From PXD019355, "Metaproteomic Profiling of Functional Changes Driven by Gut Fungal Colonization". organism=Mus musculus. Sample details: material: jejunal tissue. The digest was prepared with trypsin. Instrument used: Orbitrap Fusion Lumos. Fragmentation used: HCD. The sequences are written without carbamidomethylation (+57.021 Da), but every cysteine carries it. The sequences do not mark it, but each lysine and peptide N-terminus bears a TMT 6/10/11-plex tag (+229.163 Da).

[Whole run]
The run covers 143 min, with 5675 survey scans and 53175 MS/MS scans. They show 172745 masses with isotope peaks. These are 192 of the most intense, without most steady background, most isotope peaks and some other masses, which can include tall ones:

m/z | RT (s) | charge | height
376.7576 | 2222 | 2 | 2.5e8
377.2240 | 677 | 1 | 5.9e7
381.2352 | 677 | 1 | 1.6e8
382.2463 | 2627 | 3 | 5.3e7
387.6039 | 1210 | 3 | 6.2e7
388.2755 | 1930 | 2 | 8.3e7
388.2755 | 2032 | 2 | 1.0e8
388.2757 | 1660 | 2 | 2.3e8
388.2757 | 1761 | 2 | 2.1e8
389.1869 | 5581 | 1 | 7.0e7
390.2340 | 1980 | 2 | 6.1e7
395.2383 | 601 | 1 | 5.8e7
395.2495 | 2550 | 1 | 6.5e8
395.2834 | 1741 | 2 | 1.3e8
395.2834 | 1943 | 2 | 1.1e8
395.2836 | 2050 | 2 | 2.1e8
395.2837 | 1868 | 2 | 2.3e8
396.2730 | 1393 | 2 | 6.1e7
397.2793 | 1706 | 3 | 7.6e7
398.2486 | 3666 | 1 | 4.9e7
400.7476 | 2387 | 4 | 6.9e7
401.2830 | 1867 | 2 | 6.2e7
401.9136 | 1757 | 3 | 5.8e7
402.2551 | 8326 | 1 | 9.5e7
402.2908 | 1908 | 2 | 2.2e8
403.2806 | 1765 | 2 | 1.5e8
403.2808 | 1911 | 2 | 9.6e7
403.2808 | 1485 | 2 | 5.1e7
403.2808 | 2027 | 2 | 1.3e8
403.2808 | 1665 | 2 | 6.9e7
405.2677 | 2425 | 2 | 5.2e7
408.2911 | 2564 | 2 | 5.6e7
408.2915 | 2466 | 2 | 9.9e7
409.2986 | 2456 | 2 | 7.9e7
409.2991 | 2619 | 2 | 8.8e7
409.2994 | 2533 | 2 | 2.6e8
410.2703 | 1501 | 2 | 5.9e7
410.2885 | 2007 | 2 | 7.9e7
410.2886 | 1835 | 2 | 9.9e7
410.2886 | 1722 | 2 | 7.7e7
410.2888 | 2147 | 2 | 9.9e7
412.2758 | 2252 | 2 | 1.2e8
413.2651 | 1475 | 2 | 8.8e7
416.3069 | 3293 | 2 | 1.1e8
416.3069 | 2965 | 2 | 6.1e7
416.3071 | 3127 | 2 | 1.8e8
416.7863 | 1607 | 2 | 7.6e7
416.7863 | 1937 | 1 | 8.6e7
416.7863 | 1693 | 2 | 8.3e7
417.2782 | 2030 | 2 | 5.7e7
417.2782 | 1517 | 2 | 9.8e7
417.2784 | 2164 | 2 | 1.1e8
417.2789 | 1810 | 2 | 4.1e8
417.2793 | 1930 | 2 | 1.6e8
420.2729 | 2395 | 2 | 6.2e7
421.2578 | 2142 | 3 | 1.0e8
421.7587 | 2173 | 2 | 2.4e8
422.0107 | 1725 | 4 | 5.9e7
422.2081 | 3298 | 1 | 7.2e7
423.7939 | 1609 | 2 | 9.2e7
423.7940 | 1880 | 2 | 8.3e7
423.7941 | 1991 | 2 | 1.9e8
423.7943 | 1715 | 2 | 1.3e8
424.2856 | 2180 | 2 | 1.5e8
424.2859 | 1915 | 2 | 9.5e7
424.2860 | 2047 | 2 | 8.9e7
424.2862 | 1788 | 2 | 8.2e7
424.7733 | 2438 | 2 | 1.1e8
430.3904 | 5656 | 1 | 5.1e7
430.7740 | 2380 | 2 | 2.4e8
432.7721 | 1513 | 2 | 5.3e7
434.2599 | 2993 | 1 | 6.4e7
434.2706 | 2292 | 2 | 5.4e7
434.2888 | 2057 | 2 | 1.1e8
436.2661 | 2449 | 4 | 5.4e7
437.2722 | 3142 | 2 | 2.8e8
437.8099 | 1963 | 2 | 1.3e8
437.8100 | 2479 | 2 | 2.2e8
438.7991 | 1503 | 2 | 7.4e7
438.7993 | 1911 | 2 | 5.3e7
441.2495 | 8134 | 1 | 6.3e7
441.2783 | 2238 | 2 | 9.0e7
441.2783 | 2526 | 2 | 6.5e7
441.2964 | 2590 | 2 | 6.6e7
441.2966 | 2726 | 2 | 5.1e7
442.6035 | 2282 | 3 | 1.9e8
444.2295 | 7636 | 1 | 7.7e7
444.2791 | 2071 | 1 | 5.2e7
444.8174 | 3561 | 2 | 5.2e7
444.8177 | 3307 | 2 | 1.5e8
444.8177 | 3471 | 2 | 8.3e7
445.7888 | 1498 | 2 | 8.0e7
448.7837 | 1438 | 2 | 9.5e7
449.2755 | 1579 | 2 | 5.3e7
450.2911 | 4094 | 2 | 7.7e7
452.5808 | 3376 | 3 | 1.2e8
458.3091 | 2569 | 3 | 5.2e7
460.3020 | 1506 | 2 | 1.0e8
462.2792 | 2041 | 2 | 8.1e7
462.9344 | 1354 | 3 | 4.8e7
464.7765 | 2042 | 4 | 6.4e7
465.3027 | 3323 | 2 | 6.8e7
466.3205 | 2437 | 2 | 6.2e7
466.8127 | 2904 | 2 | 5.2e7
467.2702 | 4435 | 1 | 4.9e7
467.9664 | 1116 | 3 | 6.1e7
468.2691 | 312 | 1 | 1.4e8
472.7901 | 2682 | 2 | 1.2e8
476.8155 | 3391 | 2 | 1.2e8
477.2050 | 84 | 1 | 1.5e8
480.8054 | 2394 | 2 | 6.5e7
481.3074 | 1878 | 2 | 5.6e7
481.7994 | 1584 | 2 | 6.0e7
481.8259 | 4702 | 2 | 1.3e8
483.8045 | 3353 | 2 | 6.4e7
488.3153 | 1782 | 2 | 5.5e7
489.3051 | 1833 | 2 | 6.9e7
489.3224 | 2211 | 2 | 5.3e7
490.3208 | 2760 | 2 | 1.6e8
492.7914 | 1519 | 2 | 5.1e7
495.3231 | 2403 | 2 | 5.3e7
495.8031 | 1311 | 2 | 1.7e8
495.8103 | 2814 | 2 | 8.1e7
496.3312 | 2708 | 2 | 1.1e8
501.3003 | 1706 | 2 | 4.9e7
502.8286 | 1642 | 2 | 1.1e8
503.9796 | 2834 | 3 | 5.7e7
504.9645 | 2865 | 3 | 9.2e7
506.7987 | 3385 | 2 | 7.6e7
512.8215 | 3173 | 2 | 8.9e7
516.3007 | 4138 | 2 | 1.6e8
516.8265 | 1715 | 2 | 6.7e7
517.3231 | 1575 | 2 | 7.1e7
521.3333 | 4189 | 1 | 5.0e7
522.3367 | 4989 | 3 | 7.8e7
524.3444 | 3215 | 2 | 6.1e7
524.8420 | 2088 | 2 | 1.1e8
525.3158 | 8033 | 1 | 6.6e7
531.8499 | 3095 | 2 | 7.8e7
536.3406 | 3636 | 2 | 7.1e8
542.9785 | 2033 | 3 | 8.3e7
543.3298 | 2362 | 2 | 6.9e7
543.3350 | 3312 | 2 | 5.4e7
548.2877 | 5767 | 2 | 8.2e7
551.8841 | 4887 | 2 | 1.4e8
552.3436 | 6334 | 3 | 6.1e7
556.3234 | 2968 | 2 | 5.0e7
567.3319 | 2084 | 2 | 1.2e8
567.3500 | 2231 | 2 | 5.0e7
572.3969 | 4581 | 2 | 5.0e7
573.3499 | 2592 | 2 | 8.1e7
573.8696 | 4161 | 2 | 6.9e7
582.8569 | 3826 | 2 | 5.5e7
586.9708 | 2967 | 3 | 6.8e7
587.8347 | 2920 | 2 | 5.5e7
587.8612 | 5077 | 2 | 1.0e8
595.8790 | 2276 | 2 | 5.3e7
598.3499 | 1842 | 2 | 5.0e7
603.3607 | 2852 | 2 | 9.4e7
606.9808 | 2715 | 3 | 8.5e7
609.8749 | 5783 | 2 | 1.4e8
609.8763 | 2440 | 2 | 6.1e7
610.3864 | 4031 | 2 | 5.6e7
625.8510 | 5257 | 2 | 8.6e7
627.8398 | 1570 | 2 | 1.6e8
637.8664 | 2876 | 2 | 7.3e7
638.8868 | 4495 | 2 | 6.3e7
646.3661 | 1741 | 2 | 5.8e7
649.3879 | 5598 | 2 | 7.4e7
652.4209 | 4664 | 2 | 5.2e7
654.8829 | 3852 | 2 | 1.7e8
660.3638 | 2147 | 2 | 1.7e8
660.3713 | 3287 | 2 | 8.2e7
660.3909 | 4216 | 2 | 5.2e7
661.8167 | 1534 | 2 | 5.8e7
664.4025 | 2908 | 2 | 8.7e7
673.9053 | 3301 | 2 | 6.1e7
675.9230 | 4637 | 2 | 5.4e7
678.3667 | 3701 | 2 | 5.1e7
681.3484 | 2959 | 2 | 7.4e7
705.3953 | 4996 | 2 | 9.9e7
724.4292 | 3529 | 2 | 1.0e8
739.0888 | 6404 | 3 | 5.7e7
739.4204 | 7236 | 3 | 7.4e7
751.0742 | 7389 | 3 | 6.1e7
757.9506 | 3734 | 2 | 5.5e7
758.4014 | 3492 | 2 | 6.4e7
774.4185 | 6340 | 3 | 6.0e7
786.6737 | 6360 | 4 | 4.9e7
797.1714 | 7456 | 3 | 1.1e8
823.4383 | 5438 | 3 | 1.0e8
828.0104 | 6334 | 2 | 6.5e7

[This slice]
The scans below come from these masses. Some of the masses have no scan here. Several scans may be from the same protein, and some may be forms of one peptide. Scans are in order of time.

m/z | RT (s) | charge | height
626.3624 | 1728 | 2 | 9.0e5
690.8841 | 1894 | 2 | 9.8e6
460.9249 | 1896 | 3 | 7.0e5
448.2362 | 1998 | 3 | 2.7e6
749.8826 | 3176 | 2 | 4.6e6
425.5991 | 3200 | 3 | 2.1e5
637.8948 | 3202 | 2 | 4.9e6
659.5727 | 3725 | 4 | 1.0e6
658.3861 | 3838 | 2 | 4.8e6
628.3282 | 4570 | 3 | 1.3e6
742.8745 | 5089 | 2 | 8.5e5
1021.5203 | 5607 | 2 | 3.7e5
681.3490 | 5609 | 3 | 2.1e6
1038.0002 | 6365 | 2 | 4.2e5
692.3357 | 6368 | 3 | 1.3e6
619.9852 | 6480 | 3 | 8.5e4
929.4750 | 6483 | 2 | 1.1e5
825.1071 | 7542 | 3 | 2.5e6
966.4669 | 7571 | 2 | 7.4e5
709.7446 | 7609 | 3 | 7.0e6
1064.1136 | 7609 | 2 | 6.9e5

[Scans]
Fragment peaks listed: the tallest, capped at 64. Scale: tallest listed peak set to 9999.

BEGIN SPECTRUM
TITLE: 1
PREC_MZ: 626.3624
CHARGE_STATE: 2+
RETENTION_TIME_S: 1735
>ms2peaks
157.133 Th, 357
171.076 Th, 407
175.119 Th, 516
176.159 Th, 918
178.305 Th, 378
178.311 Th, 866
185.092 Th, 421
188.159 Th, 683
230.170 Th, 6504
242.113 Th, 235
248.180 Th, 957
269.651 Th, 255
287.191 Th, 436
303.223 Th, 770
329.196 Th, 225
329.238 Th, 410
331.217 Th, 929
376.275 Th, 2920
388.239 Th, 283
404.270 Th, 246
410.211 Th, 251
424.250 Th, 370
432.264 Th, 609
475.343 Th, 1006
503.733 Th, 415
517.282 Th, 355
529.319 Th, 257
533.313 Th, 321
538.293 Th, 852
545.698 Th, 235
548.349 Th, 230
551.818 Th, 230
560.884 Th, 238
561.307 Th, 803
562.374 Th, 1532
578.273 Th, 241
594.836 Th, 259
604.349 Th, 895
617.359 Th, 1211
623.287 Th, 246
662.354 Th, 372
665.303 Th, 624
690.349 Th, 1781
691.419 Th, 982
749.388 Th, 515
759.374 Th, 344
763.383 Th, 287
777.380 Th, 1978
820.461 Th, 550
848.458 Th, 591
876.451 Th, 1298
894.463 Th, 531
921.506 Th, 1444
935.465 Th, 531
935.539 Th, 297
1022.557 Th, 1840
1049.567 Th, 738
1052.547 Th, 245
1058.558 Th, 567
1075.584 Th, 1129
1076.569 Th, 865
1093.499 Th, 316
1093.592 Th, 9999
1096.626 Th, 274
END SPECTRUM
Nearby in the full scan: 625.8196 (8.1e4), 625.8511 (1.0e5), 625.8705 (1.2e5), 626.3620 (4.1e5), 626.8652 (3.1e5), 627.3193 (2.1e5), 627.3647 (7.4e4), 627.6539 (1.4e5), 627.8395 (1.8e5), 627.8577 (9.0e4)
Peak annotations:
ion	m/z
intact tag	230.170
a1+	303.223
b1+	331.217
y1+	376.275
a2+	404.270
b2+	432.264
y2+	475.343
a3+	533.313
b3+	561.307
y3+	562.374
prec-H2O++	617.359
a4+	662.354
b4+	690.349
y4+	691.419
a5+	749.388
b5-H2O+	759.374
b5+	777.380
y5+	820.461
a6+	848.458
b6+	876.451
y6+	921.506
Rank 1: TTEESVK
Match probability: 99%
Protein: Guanine deaminase (Gda, Q9R111)

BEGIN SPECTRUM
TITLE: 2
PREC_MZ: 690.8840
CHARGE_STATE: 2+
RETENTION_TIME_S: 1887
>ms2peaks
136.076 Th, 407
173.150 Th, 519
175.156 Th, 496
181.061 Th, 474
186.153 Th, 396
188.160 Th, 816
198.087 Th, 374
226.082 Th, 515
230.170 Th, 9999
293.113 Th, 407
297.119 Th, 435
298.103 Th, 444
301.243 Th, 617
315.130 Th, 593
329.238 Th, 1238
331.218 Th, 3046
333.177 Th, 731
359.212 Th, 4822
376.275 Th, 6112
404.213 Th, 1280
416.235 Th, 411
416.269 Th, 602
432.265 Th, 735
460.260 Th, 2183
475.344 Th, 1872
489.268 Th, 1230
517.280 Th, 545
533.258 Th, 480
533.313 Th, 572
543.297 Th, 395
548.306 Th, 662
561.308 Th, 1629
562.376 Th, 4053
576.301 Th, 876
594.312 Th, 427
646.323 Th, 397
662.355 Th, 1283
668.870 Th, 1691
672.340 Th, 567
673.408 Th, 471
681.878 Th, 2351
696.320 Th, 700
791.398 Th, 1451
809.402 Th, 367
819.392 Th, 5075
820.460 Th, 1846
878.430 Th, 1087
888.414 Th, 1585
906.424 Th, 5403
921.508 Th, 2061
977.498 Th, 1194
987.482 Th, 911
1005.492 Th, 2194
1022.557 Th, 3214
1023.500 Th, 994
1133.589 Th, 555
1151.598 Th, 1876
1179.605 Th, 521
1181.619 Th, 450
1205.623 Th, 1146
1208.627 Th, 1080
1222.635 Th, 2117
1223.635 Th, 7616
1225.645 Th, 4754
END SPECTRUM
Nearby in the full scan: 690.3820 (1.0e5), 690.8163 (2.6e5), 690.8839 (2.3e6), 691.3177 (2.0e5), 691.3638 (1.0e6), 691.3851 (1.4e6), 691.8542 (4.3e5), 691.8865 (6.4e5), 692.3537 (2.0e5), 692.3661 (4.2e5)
Relative to scan 1, this peptide measures about 129.04 Da heavier. Recurring here: that scan's y1+, y2+, y3+, y5+ and y6+. Moved by the same mass: that scan's b1+ to 460.260 (b2+ here), b2+ to 561.308 (b3+ here), b4+ to 819.392 (b5+ here), b5+ to 906.424 (b6+ here), b6+ to 1005.492 (b7+ here).
Peak annotations:
ion	m/z
intact tag	230.170
a1+	331.218
b1+	359.212
y1+	376.275
a2+	432.265
b2+	460.260
y2+	475.344
a3+	533.313
b3-H2O+	543.297
b3+	561.308
y3+	562.376
b4-H2O+	672.340
y4-H2O+	673.408
prec-H2O++	681.878
a5+	791.398
b5+	819.392
y5+	820.460
a6+	878.430
b6-H2O+	888.414
b6+	906.424
y6+	921.508
a7+	977.498
b7-H2O+	987.482
b7+	1005.492
y7+	1022.557
Rank 1: ETTEESVK
Match probability: 99%
Protein: Guanine deaminase (Gda, Q9R111)

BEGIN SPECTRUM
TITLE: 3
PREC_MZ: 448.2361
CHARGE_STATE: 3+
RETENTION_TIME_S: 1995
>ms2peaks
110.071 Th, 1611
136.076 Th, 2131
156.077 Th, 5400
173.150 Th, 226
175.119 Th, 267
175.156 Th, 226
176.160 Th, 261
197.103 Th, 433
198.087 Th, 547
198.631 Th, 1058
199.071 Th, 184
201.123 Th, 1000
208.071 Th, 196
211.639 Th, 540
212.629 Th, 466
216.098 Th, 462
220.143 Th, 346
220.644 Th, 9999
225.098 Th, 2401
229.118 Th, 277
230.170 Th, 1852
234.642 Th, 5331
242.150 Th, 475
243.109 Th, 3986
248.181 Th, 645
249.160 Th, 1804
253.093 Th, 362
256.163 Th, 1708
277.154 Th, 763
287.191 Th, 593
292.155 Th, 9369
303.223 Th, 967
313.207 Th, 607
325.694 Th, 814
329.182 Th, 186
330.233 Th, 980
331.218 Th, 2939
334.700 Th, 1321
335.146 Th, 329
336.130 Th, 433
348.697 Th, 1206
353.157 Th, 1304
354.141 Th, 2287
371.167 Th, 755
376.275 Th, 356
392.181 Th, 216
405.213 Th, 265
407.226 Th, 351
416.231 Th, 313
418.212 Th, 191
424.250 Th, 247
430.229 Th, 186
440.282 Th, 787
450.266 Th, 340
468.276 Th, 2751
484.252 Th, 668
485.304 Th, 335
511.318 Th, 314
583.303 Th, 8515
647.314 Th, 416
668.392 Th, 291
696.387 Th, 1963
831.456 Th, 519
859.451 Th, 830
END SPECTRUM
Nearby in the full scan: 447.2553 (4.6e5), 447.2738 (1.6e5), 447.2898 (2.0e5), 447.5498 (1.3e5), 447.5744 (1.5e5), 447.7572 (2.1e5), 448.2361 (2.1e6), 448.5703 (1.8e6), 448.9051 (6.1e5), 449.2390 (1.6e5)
Peak annotations:
ion	m/z
immonium H	110.071
immonium Y	136.076
y1+	156.077
internal-QS-H2O	198.087
internal-DL-CO	201.123
internal-QS	216.098
y2-H2O+	225.098
internal-DL	229.118
intact tag	230.170
b2++	234.642
internal-IQ	242.150
y2+	243.109
internal-LY-CO	249.160
internal-HD	253.093
internal-LY	277.154
b3++	292.155
a1+	303.223
internal-IQS	329.182
b1+	331.218
b4++	348.697
y3-H2O+	353.157
y3-NH3+	354.141
y3+	371.167
internal-DLY	392.181
internal-YIQ	405.213
b5++	430.229
a2+	440.282
b2-H2O+	450.266
b2+	468.276
y4+	484.252
b3+	583.303
y5+	647.314
a4+	668.392
b4+	696.387
a5+	831.456
b5+	859.451
Rank 1: THDLYIQSH
Match probability: 99%
Protein: Guanine deaminase (Gda, Q9R111)

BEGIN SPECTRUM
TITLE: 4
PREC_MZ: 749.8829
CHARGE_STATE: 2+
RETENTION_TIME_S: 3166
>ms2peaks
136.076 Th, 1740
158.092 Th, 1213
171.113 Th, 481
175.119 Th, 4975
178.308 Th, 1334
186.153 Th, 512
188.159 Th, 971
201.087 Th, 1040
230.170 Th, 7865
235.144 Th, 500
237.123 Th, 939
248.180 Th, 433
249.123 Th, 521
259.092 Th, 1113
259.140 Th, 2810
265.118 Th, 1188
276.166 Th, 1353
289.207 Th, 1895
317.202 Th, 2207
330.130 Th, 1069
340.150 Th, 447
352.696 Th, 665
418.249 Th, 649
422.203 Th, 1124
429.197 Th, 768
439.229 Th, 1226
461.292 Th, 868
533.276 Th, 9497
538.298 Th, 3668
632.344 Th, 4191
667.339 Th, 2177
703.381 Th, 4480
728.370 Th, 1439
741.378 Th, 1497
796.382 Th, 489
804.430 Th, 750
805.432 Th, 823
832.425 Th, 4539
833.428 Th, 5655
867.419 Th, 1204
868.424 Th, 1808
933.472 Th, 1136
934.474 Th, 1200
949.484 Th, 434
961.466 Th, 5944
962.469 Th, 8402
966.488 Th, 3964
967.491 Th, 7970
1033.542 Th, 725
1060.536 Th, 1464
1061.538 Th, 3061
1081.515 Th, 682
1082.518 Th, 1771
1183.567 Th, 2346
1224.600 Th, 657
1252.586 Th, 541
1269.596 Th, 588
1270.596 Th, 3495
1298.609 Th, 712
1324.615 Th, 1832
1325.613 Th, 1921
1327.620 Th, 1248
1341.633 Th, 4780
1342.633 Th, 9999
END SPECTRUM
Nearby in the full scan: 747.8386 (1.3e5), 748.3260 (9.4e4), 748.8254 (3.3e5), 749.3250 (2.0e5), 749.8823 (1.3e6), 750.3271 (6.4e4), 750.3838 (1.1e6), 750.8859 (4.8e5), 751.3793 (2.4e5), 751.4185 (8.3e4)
Peak annotations:
ion	m/z
immonium Y	136.076
y1-NH3+	158.092
internal-VA	171.113
y1+	175.119
internal-AE	201.087
intact tag	230.170
internal-YT-CO	237.123
internal-EE	259.092
y2-NH3+	259.140
internal-YT	265.118
y2+	276.166
a1+	289.207
b1+	317.202
internal-AEE	330.130
b2+	418.249
y3-NH3+	422.203
internal-VAEE	429.197
y3+	439.229
b3+	533.276
y4+	538.298
b4+	632.344
y5+	667.339
b5+	703.381
y6+	796.382
a6+	804.430
b6+	832.425
y7+	867.419
a7+	933.472
a7+ isotope	934.474
b7+	961.466
y8+	966.488
b8+	1060.536
y9+	1081.515
Rank 1: STDVAEEVYTR
Match probability: 99%
Protein: Guanine deaminase (Gda, Q9R111)

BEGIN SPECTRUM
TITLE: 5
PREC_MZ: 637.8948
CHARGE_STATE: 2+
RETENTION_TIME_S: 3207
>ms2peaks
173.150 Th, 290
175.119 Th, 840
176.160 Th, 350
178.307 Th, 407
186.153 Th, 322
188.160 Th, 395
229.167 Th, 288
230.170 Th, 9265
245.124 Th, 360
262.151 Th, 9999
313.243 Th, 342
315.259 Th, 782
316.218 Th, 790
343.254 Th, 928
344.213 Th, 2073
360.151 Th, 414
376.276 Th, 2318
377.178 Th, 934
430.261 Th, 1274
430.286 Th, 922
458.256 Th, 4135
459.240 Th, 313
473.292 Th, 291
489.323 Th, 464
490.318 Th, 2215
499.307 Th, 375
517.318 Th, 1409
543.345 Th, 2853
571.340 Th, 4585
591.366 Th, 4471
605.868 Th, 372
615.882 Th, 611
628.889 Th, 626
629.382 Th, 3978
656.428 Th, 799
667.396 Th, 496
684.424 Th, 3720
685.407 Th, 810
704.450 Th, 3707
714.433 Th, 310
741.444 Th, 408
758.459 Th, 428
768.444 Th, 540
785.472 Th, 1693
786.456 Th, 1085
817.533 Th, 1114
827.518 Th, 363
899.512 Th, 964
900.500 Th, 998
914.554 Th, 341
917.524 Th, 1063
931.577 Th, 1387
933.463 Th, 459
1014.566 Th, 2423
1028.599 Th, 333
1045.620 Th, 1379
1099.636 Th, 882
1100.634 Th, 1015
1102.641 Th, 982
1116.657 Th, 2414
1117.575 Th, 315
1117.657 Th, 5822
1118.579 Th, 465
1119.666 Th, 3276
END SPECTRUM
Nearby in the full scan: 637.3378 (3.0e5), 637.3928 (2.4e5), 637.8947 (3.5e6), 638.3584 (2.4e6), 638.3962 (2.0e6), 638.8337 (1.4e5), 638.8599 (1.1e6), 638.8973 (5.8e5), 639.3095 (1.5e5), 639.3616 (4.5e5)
Peak annotations:
ion	m/z
intact tag	230.170
a1+	316.218
b1+	344.213
y1+	376.276
a2+	430.261
b2+	458.256
y2-NH3+	473.292
y2+	490.318
a3+	543.345
b3+	571.340
y3+	591.366
prec-H2O++	628.889
prec-NH3++	629.382
a4+	656.428
b4-NH3+	667.396
b4+	684.424
y4+	704.450
b5-NH3+	768.444
b5+	785.472
y5+	817.533
b6+	899.512
y6-NH3+	914.554
y6+	931.577
Rank 1: NNLLTNK
Match probability: 99%
Protein: Guanine deaminase (Gda, Q9R111)

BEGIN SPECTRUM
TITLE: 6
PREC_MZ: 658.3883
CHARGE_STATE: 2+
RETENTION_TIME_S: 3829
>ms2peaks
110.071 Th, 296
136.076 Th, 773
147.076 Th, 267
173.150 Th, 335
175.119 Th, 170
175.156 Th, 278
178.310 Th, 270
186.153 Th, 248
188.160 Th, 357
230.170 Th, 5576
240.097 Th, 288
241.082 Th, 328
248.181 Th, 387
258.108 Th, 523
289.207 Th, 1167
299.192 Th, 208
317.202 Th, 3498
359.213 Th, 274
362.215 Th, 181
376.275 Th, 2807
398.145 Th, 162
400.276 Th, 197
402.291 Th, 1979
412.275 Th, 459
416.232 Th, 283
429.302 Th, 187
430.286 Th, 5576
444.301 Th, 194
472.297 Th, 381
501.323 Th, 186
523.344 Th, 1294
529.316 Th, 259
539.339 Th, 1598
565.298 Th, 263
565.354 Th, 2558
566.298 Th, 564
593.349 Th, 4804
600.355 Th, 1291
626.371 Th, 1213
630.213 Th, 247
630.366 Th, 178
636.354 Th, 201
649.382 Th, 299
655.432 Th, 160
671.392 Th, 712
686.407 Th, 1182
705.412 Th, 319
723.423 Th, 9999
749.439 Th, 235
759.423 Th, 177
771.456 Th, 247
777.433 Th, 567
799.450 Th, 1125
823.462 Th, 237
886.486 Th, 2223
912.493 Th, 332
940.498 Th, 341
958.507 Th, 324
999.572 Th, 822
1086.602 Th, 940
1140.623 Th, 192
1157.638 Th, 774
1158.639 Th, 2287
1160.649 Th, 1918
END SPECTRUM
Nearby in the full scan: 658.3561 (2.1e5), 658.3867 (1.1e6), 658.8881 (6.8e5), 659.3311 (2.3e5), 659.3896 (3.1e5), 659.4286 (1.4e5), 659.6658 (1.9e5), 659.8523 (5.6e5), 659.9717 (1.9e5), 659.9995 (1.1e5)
Peak annotations:
ion	m/z
immonium Y	136.076
intact tag	230.170
a1+	289.207
b1+	317.202
y4++	362.215
y1+	376.275
a2+	402.291
b2-H2O+	412.275
b2+	430.286
y2+	539.339
a3+	565.354
b3+	593.349
y3+	626.371
prec-H2O++	649.382
y4-H2O+	705.412
y4+	723.423
a5+	749.439
b5-H2O+	759.423
b5+	777.433
y5+	886.486
b6+	940.498
y6+	999.572
Rank 1: SLYPSYK
Match probability: 99%
Protein: Guanine deaminase (Gda, Q9R111)

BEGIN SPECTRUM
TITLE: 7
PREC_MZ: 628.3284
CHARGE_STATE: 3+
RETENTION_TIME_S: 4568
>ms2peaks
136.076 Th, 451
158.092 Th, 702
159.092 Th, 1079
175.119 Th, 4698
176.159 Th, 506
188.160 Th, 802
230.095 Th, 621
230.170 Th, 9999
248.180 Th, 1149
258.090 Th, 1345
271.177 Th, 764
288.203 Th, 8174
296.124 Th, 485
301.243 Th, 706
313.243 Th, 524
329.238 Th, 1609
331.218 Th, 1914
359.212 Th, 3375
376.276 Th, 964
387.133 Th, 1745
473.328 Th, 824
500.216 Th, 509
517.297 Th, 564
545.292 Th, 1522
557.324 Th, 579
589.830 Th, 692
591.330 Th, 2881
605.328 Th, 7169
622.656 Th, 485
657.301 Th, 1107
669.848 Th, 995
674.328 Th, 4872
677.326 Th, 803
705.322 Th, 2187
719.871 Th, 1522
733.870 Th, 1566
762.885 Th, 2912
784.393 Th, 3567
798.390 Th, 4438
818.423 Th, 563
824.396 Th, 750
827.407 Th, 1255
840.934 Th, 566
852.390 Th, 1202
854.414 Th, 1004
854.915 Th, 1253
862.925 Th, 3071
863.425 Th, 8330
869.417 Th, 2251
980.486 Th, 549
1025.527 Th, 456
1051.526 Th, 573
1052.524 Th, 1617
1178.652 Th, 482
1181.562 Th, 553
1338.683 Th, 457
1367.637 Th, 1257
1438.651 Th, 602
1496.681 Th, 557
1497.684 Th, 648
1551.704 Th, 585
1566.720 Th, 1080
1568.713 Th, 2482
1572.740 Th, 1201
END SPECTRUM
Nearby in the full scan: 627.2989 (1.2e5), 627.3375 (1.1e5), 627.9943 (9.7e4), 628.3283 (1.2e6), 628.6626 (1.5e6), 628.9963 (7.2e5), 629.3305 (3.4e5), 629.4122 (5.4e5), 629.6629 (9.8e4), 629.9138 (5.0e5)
Peak annotations:
ion	m/z
y1-NH3+	158.092
immonium W	159.092
y1+	175.119
internal-PC-CO	230.095
intact tag	230.170
internal-PC	258.090
y2-NH3+	271.177
y2+	288.203
a1+	331.218
b1+	359.212
internal-PCE	387.133
internal-PCEI	500.216
a2+	517.297
b2+	545.292
y7++	589.830
b5++	605.328
prec-NH3+++	622.656
y5-NH3+	657.301
y8++	669.848
y5+	674.328
a3+	677.326
b3+	705.322
b7++	733.870
y9++	762.885
b8++	798.390
a4+	824.396
b4+	852.390
y7+	1178.652
y8+	1338.683
Rank 1: EWCFKPCEIR
Match probability: 99%
Protein: Guanine deaminase (Gda, Q9R111)

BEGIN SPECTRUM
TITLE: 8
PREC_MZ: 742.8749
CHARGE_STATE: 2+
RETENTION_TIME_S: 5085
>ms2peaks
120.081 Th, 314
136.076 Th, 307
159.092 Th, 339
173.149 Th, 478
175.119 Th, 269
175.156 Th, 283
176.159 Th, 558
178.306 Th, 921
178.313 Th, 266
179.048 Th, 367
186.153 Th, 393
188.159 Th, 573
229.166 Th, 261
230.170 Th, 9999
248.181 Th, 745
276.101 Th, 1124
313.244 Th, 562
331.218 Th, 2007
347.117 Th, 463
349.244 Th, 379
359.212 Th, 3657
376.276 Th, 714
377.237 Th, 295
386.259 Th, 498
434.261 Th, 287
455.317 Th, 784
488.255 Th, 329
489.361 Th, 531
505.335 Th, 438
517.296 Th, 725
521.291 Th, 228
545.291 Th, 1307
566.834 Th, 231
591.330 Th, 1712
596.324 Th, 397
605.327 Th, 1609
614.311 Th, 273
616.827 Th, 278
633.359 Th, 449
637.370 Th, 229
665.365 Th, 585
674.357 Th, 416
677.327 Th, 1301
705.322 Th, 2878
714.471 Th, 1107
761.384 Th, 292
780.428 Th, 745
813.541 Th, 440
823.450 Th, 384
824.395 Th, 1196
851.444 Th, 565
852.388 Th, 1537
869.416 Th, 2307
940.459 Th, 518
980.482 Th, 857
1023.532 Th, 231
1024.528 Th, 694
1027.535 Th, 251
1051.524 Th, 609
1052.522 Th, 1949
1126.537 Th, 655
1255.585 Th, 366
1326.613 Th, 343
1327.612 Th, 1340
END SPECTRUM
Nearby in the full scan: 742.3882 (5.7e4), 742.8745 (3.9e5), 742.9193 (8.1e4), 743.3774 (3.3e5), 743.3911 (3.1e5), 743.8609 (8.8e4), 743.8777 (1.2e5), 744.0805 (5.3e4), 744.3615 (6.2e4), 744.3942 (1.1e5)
Against scan 7, this peptide measures about 398.23 Da lighter. Recurring here: that scan's b1+, b2+, b3+, b4+ and b5++. Shifted by that mass: scan 7's y5+ to 276.101 (y2+ here), y7+ to 780.428 (y4+ here), y8+ to 940.459 (y5+ here).
Peak annotations:
ion	m/z
immonium F	120.081
immonium W	159.092
y1+	179.048
intact tag	230.170
y2+	276.101
a1+	331.218
b1+	359.212
a2+	517.296
b2+	545.291
b5-H2O++	596.324
b5++	605.327
y3+	633.359
internal-CFK	665.365
a3+	677.327
b3+	705.322
y4+	780.428
a4+	824.395
internal-WCFK	851.444
b4+	852.388
y5+	940.459
y6+	1126.537
Rank 1: EWCFKPC
Match probability: 99%
Protein: Guanine deaminase (Gda, Q9R111)

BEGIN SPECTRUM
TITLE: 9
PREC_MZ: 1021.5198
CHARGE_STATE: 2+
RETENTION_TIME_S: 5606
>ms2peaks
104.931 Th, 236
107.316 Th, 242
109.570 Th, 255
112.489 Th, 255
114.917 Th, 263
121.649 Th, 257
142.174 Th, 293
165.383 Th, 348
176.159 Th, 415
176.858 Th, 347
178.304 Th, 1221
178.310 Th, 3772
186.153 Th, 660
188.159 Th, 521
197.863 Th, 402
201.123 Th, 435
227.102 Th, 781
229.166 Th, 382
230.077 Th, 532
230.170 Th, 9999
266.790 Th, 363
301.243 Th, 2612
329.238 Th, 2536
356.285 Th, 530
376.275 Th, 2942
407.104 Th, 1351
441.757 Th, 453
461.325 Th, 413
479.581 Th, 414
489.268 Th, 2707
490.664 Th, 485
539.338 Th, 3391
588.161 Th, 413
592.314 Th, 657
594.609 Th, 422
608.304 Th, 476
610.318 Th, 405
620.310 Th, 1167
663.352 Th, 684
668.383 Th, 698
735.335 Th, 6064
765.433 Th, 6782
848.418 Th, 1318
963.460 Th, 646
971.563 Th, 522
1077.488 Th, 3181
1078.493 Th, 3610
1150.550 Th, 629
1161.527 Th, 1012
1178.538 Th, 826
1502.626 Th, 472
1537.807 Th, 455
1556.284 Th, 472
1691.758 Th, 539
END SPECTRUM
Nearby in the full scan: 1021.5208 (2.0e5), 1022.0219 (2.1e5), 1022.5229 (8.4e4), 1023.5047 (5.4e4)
Peak annotations:
ion	m/z
internal-TV	201.123
internal-PE	227.102
internal-ND	230.077
intact tag	230.170
a1+	301.243
b1+	329.238
y1+	376.275
internal-CMD	407.104
b2+	489.268
y2+	539.338
a3+	592.314
b3+	620.310
y3+	668.383
b4+	735.335
y4+	765.433
b5+	848.418
b7+	1077.488
b7+ isotope	1078.493
b8+	1178.538
Rank 1: VCMDLNDTVPEYK
Match probability: 99%
Protein: Guanine deaminase (Gda, Q9R111)

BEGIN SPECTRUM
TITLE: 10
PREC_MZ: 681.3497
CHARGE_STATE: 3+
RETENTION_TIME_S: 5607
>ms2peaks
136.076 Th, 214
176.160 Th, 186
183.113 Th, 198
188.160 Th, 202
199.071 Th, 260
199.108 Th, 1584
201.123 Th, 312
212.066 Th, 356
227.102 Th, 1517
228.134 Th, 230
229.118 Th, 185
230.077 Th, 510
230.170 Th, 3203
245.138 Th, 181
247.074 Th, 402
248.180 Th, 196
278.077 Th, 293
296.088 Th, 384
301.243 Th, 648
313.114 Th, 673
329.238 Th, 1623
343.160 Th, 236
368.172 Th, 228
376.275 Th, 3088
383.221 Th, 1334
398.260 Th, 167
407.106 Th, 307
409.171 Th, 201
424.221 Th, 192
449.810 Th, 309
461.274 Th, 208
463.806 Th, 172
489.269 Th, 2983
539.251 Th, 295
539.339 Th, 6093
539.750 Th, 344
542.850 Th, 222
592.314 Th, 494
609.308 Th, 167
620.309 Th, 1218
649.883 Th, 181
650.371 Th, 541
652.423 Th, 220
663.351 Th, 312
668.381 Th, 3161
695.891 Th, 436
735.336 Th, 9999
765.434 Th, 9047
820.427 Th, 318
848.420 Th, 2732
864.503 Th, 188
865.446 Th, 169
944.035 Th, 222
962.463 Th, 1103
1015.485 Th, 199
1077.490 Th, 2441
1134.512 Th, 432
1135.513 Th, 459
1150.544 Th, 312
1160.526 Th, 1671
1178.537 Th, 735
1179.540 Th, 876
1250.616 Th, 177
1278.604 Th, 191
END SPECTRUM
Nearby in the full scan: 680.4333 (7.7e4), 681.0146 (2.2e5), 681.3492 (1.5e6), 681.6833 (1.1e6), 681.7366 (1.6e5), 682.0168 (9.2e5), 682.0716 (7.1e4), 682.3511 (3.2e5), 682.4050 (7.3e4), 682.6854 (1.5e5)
The same neutral mass as scan 9, at another charge and at about the same time. The peaks in common include that scan's b4+, b5+, b7+, b8+, y1+, y2+, y3+ and y4+.
Peak annotations:
ion	m/z
immonium Y	136.076
internal-TV-H2O	183.113
internal-PE-CO	199.108
internal-TV	201.123
internal-PE	227.102
internal-LN	228.134
internal-DL	229.118
internal-ND	230.077
intact tag	230.170
internal-MD	247.074
a1+	301.243
b1+	329.238
internal-DLN	343.160
y1+	376.275
y4++	383.221
internal-CMD	407.106
a2+	461.274
b2+	489.269
y2+	539.339
a3+	592.314
b3+	620.309
y3-H2O+	650.371
y3+	668.381
b4+	735.336
y4+	765.434
a5+	820.427
b5+	848.420
y5+	864.503
b6+	962.463
b7+	1077.490
a8+	1150.544
b8-H2O+	1160.526
b8+	1178.537
b8+ isotope	1179.540
Rank 1: VCMDLNDTVPEYK
Match probability: 99%
Protein: Guanine deaminase (Gda, Q9R111)

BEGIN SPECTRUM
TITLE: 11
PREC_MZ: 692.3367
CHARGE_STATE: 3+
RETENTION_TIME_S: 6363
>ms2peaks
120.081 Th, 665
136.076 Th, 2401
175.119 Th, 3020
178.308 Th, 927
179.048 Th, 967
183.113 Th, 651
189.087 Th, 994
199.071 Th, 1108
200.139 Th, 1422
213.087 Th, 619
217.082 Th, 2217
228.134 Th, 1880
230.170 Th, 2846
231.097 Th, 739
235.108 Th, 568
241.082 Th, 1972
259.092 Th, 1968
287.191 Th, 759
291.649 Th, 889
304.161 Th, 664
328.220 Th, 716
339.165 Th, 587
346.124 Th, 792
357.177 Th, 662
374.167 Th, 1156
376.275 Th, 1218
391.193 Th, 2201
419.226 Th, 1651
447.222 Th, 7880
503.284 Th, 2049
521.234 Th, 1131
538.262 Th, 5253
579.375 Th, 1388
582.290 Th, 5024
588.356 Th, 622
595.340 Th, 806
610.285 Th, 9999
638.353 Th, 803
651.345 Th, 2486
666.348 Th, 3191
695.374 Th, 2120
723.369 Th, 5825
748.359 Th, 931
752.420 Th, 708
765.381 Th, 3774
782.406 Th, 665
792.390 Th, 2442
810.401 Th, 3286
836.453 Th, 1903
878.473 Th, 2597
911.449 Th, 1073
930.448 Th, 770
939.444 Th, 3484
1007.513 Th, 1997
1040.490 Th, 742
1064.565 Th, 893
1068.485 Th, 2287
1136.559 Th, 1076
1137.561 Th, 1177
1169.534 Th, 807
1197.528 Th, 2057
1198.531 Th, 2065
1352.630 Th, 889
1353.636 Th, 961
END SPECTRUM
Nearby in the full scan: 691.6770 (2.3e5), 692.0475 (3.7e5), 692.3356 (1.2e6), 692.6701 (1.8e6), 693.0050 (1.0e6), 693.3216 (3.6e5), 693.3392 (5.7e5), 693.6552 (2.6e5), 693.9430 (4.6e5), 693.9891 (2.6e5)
Peak annotations:
ion	m/z
immonium F	120.081
immonium Y	136.076
y1+	175.119
internal-SE-CO	189.087
internal-SE-H2O	199.071
internal-LN-CO	200.139
internal-SE	217.082
internal-LN	228.134
intact tag	230.170
internal-EE-CO	231.097
internal-FS	235.108
internal-EE-H2O	241.082
internal-EE	259.092
b1+	287.191
y2+	304.161
internal-ELN-H2O	339.165
internal-SEE	346.124
internal-ELN	357.177
y3-NH3+	374.167
y3+	391.193
a2+	419.226
b2+	447.222
y4-NH3+	521.234
y4+	538.262
a3+	582.290
b3+	610.285
y5+	651.345
a4+	695.374
b4+	723.369
y6-NH3+	748.359
y6+	765.381
a5+	782.406
b5-H2O+	792.390
b5+	810.401
y7+	878.473
a6+	911.449
b6+	939.444
y8+	1007.513
a7+	1040.490
b7+	1068.485
y9+	1136.559
y9+ isotope	1137.561
a8+	1169.534
b8+	1197.528
b8+ isotope	1198.531
y11+	1352.630
y11+ isotope	1353.636
Rank 1: GCYLSEEELNIFSER
Match probability: 99%
Protein: Guanine deaminase (Gda, Q9R111)

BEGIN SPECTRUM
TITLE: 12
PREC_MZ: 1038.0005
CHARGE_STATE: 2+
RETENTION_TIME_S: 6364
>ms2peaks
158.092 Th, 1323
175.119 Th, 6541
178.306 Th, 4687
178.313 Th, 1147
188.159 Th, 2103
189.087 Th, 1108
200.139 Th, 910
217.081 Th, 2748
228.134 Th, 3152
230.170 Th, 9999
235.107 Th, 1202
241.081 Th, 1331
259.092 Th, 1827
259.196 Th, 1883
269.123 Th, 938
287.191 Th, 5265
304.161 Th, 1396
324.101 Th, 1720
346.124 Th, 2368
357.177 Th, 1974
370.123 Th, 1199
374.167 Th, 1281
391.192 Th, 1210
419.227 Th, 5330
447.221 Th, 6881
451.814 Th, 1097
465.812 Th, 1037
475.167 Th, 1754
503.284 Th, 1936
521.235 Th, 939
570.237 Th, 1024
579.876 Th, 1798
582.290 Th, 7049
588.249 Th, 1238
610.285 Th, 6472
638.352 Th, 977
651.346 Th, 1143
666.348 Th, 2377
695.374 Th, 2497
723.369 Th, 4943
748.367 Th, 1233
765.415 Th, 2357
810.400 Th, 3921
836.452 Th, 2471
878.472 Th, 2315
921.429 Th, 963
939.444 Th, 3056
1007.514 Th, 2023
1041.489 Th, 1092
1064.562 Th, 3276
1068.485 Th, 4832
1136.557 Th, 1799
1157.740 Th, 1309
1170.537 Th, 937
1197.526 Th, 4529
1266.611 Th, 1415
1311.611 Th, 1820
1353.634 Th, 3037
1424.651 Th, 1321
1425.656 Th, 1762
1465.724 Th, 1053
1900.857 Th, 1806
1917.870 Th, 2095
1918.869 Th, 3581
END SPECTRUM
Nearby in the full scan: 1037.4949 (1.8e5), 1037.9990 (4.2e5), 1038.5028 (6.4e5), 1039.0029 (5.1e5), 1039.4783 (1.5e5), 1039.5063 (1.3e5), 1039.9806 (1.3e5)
Same neutral mass as scan 11, at another charge and at about the same time. Recurring here: scan 11's b8+, y1+, y2+, y3+, y5+, y7+, y8+ and y9+.
Peak annotations:
ion	m/z
y1-NH3+	158.092
y1+	175.119
internal-SE-CO	189.087
internal-LN-CO	200.139
internal-SE	217.081
internal-LN	228.134
intact tag	230.170
internal-FS	235.107
internal-EE-H2O	241.081
internal-EE	259.092
a1+	259.196
b1+	287.191
y2+	304.161
internal-CY	324.101
internal-SEE	346.124
internal-ELN	357.177
y3-NH3+	374.167
y3+	391.192
a2+	419.227
b2+	447.221
internal-SEEE	475.167
y4-NH3+	521.235
a3+	582.290
b3+	610.285
y5+	651.346
a4+	695.374
b4+	723.369
y6-NH3+	748.367
b5+	810.400
y7+	878.472
b6-H2O+	921.429
b6+	939.444
y8+	1007.514
b7+	1068.485
y9+	1136.557
b8+	1197.526
b10+	1424.651
b10+ isotope	1425.656
y12+	1465.724
Rank 1: GCYLSEEELNIFSER
Match probability: 99%
Protein: Guanine deaminase (Gda, Q9R111)

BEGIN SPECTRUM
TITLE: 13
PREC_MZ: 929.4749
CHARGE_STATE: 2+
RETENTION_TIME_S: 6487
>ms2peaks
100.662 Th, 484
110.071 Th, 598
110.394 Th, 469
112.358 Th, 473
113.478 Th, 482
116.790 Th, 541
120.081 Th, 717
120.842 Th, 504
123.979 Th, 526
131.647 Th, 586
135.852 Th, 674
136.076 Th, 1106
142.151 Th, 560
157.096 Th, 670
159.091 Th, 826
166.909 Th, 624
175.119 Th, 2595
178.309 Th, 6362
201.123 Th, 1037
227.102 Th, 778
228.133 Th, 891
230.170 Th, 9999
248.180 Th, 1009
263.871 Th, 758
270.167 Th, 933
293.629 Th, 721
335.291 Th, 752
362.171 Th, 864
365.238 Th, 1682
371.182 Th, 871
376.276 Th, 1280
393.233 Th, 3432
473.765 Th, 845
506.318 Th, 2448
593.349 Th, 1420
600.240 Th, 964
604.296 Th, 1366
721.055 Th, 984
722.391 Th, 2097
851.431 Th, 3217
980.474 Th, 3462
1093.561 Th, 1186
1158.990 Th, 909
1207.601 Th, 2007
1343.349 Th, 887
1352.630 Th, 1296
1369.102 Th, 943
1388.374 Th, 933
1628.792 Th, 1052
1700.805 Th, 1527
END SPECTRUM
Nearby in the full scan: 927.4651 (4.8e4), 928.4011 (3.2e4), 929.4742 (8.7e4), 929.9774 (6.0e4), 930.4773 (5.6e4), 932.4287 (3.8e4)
Relative to scan 12, this peptide measures about 217.05 Da lighter. The peaks in common include that scan's y1+. Shifted by that mass: scan 12's b3+ to 393.233 (b1+ here), b4+ to 506.318 (b2+ here), b5+ to 593.349 (b3+ here), b6+ to 722.391 (b4+ here), b7+ to 851.431 (b5+ here).
Peak annotations:
ion	m/z
immonium F	120.081
immonium Y	136.076
y1+	175.119
intact tag	230.170
a1+	365.238
b1+	393.233
b2+	506.318
b3+	593.349
b4+	722.391
b5+	851.431
b6+	980.474
b7+	1093.561
b8+	1207.601
y11+	1352.630
Rank 1: YLSEEELNIFSER
Match probability: 99%
Protein: Guanine deaminase (Gda, Q9R111)

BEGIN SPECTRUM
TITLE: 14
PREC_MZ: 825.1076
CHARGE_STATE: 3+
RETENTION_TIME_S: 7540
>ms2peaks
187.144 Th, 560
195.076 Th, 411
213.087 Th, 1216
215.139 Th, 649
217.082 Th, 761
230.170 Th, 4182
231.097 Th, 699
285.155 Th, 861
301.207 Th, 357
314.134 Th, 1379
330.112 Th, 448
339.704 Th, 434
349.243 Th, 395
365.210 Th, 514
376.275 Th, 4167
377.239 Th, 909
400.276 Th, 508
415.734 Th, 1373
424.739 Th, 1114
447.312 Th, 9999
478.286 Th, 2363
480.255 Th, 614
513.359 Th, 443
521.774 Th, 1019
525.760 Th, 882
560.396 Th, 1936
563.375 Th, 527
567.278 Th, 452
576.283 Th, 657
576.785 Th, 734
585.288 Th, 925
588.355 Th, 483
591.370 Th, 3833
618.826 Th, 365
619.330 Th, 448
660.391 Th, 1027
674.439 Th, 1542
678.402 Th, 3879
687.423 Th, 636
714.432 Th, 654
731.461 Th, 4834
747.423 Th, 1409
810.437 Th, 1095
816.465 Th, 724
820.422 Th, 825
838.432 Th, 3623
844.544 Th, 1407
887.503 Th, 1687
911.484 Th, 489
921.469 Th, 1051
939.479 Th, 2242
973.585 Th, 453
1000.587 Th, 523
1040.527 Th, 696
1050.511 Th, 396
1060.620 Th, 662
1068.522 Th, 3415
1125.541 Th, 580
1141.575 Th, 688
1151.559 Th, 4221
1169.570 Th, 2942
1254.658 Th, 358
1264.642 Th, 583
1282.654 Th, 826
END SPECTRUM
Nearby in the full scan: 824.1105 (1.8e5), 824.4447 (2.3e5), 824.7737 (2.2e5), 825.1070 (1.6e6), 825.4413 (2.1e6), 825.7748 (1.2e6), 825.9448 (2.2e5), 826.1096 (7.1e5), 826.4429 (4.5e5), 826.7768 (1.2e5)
Peak annotations:
ion	m/z
internal-TL-CO	187.144
internal-TE-H2O	213.087
internal-TL	215.139
internal-SE	217.082
intact tag	230.170
internal-TE	231.097
internal-LGN	285.155
a1+	349.243
y1+	376.275
b1+	377.239
y2+	447.312
b2+	478.286
y3+	560.396
a3+	563.375
b3+	591.370
b4-H2O+	660.391
y4+	674.439
b4+	678.402
y5-NH3+	714.432
y5+	731.461
a5+	810.437
b5-H2O+	820.422
b5+	838.432
y6+	844.544
a6+	911.484
b6-H2O+	921.469
b6+	939.479
y7+	973.585
y17-NH3++	1040.527
b7-H2O+	1050.511
y8+	1060.620
b7+	1068.522
a8+	1141.575
b8-H2O+	1151.559
b8+	1169.570
a9+	1254.658
b9-H2O+	1264.642
b9+	1282.654
Rank 1: FTLSCTETLMSELGNIAK
Match probability: 99%
Protein: Guanine deaminase (Gda, Q9R111)

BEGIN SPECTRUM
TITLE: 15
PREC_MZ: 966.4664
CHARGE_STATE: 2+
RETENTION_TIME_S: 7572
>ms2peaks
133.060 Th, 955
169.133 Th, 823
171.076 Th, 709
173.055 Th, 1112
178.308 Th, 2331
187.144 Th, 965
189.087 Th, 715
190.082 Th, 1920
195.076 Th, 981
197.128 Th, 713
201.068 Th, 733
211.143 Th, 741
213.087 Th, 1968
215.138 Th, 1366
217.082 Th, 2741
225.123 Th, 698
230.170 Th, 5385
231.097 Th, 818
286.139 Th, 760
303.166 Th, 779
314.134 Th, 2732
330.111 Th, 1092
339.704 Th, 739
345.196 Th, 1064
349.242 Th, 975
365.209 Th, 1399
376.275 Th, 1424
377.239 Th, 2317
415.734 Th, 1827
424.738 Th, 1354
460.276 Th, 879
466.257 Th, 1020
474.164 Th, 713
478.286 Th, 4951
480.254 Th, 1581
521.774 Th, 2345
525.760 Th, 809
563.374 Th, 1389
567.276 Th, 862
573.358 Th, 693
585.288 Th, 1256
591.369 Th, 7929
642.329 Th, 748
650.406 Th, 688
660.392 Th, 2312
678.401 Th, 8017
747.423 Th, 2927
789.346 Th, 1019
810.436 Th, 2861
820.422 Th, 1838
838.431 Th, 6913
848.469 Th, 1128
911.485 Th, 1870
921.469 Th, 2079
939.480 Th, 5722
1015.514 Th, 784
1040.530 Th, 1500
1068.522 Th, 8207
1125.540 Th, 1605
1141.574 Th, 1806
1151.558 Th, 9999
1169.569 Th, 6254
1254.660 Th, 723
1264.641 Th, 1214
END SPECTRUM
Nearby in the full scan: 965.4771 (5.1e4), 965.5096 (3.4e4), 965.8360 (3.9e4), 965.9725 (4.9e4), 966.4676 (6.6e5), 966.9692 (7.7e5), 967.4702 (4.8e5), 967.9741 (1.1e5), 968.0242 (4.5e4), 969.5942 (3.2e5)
Against scan 14, the neutral mass is about 541.38 Da lighter. Recurring here: that scan's b1+, b2+, b3+, b4+, b5+, b6+, b7+ and b8+. Shifted by that mass: that scan's y4+ to 133.060 (y1+ here), y5+ to 190.082 (y2+ here), y6+ to 303.166 (y3+ here).
Peak annotations:
ion	m/z
y1+	133.060
y2-NH3+	173.055
internal-TL-CO	187.144
internal-SE-CO	189.087
y2+	190.082
internal-TL-H2O	197.128
internal-TE-H2O	213.087
internal-TL	215.138
internal-SE	217.082
intact tag	230.170
internal-TE	231.097
y3-NH3+	286.139
y3+	303.166
a1+	349.242
b1+	377.239
b2-H2O+	460.276
b2+	478.286
a3+	563.374
b3-H2O+	573.358
b3+	591.369
a4+	650.406
b4-H2O+	660.392
b4+	678.401
a5+	810.436
b5-H2O+	820.422
b5+	838.431
a6+	911.485
b6-H2O+	921.469
b6+	939.480
a7+	1040.530
b7+	1068.522
a8+	1141.574
b8-H2O+	1151.558
b8+	1169.569
b9-H2O+	1264.641
Rank 1: FTLSCTETLMSELGN
Match probability: 99%
Protein: Guanine deaminase (Gda, Q9R111)

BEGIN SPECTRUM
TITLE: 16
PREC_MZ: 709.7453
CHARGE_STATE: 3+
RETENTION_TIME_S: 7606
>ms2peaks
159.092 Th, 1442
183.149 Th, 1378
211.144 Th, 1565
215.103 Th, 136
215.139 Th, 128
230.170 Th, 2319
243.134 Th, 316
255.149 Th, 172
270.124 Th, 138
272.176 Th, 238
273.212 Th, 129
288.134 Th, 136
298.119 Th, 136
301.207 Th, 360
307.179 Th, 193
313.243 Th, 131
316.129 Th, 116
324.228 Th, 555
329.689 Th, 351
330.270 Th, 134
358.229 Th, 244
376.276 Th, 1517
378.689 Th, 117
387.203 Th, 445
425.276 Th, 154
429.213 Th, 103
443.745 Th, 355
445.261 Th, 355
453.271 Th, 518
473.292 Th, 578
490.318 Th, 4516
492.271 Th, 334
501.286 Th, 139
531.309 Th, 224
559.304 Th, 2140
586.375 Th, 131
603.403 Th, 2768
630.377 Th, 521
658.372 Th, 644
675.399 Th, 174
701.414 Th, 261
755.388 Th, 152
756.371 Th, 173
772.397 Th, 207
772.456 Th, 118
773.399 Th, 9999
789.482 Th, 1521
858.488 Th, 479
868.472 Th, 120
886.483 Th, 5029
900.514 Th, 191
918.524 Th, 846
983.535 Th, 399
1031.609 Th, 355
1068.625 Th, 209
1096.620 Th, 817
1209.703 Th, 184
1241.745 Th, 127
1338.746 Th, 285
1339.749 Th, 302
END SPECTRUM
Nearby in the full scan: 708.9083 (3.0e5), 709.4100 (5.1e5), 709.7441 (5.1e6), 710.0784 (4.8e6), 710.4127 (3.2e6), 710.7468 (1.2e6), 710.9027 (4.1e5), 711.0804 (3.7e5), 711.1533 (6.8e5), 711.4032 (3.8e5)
Peak annotations:
ion	m/z
immonium W	159.092
internal-LP-CO	183.149
internal-LP	211.144
internal-VD	215.103
internal-LE-CO	215.139
intact tag	230.170
internal-LE	243.134
a1+	273.212
internal-EW-CO	288.134
internal-EW-H2O	298.119
b1+	301.207
internal-EW	316.129
internal-LPL	324.228
b2+	358.229
y1+	376.276
internal-LEW	429.213
b3+	445.261
internal-PLLE	453.271
y2-NH3+	473.292
y2+	490.318
a4+	531.309
b4+	559.304
y3-NH3+	586.375
y3+	603.403
a5+	630.377
b5+	658.372
b6-H2O+	755.388
b6-NH3+	756.371
y4-NH3+	772.456
b6+	773.399
y4+	789.482
a7+	858.488
b7-H2O+	868.472
b7+	886.483
y5-H2O+	900.514
y5+	918.524
b8+	983.535
y6+	1031.609
a9+	1068.625
b9+	1096.620
b10+	1209.703
y8+	1241.745
b11+	1338.746
b11+ isotope	1339.749
Rank 1: AGSNVDLPLLEWLNK
Match probability: 99%
Protein: Guanine deaminase (Gda, Q9R111)

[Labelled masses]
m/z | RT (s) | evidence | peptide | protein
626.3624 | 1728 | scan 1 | TTEESVK | Gda
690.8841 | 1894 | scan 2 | ETTEESVK | Gda
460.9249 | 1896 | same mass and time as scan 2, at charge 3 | ETTEESVK | Gda
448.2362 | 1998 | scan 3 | THDLYIQSH | Gda
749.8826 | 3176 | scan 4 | STDVAEEVYTR | Gda
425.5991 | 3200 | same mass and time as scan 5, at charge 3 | NNLLTNK | Gda
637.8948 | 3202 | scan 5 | NNLLTNK | Gda
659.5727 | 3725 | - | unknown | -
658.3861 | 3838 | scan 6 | SLYPSYK | Gda
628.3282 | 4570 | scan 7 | EWCFKPCEIR | Gda
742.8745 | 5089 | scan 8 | EWCFKPC | Gda
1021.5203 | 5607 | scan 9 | VCMDLNDTVPEYK | Gda
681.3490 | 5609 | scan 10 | VCMDLNDTVPEYK | Gda
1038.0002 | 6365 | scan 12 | GCYLSEEELNIFSER | Gda
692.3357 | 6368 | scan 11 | GCYLSEEELNIFSER | Gda
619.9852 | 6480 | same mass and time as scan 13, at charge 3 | YLSEEELNIFSER | Gda
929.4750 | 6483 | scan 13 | YLSEEELNIFSER | Gda
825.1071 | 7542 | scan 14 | FTLSCTETLMSELGNIAK | Gda
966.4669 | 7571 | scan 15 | FTLSCTETLMSELGN | Gda
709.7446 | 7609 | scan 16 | AGSNVDLPLLEWLNK | Gda
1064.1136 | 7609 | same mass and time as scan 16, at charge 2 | AGSNVDLPLLEWLNK | Gda

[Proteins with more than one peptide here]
- Scans 1, 2, 3, 4, 5, 6, 7, 8, 9, 10, 11, 12, 13, 14, 15 and 16: 14 peptides of Guanine deaminase (Gda, Q9R111). These scans cover residues 57-66, 91-105, 116-126, 169-189, 214-240, 253-259, 268-274 and 280-294 of its 454 residues.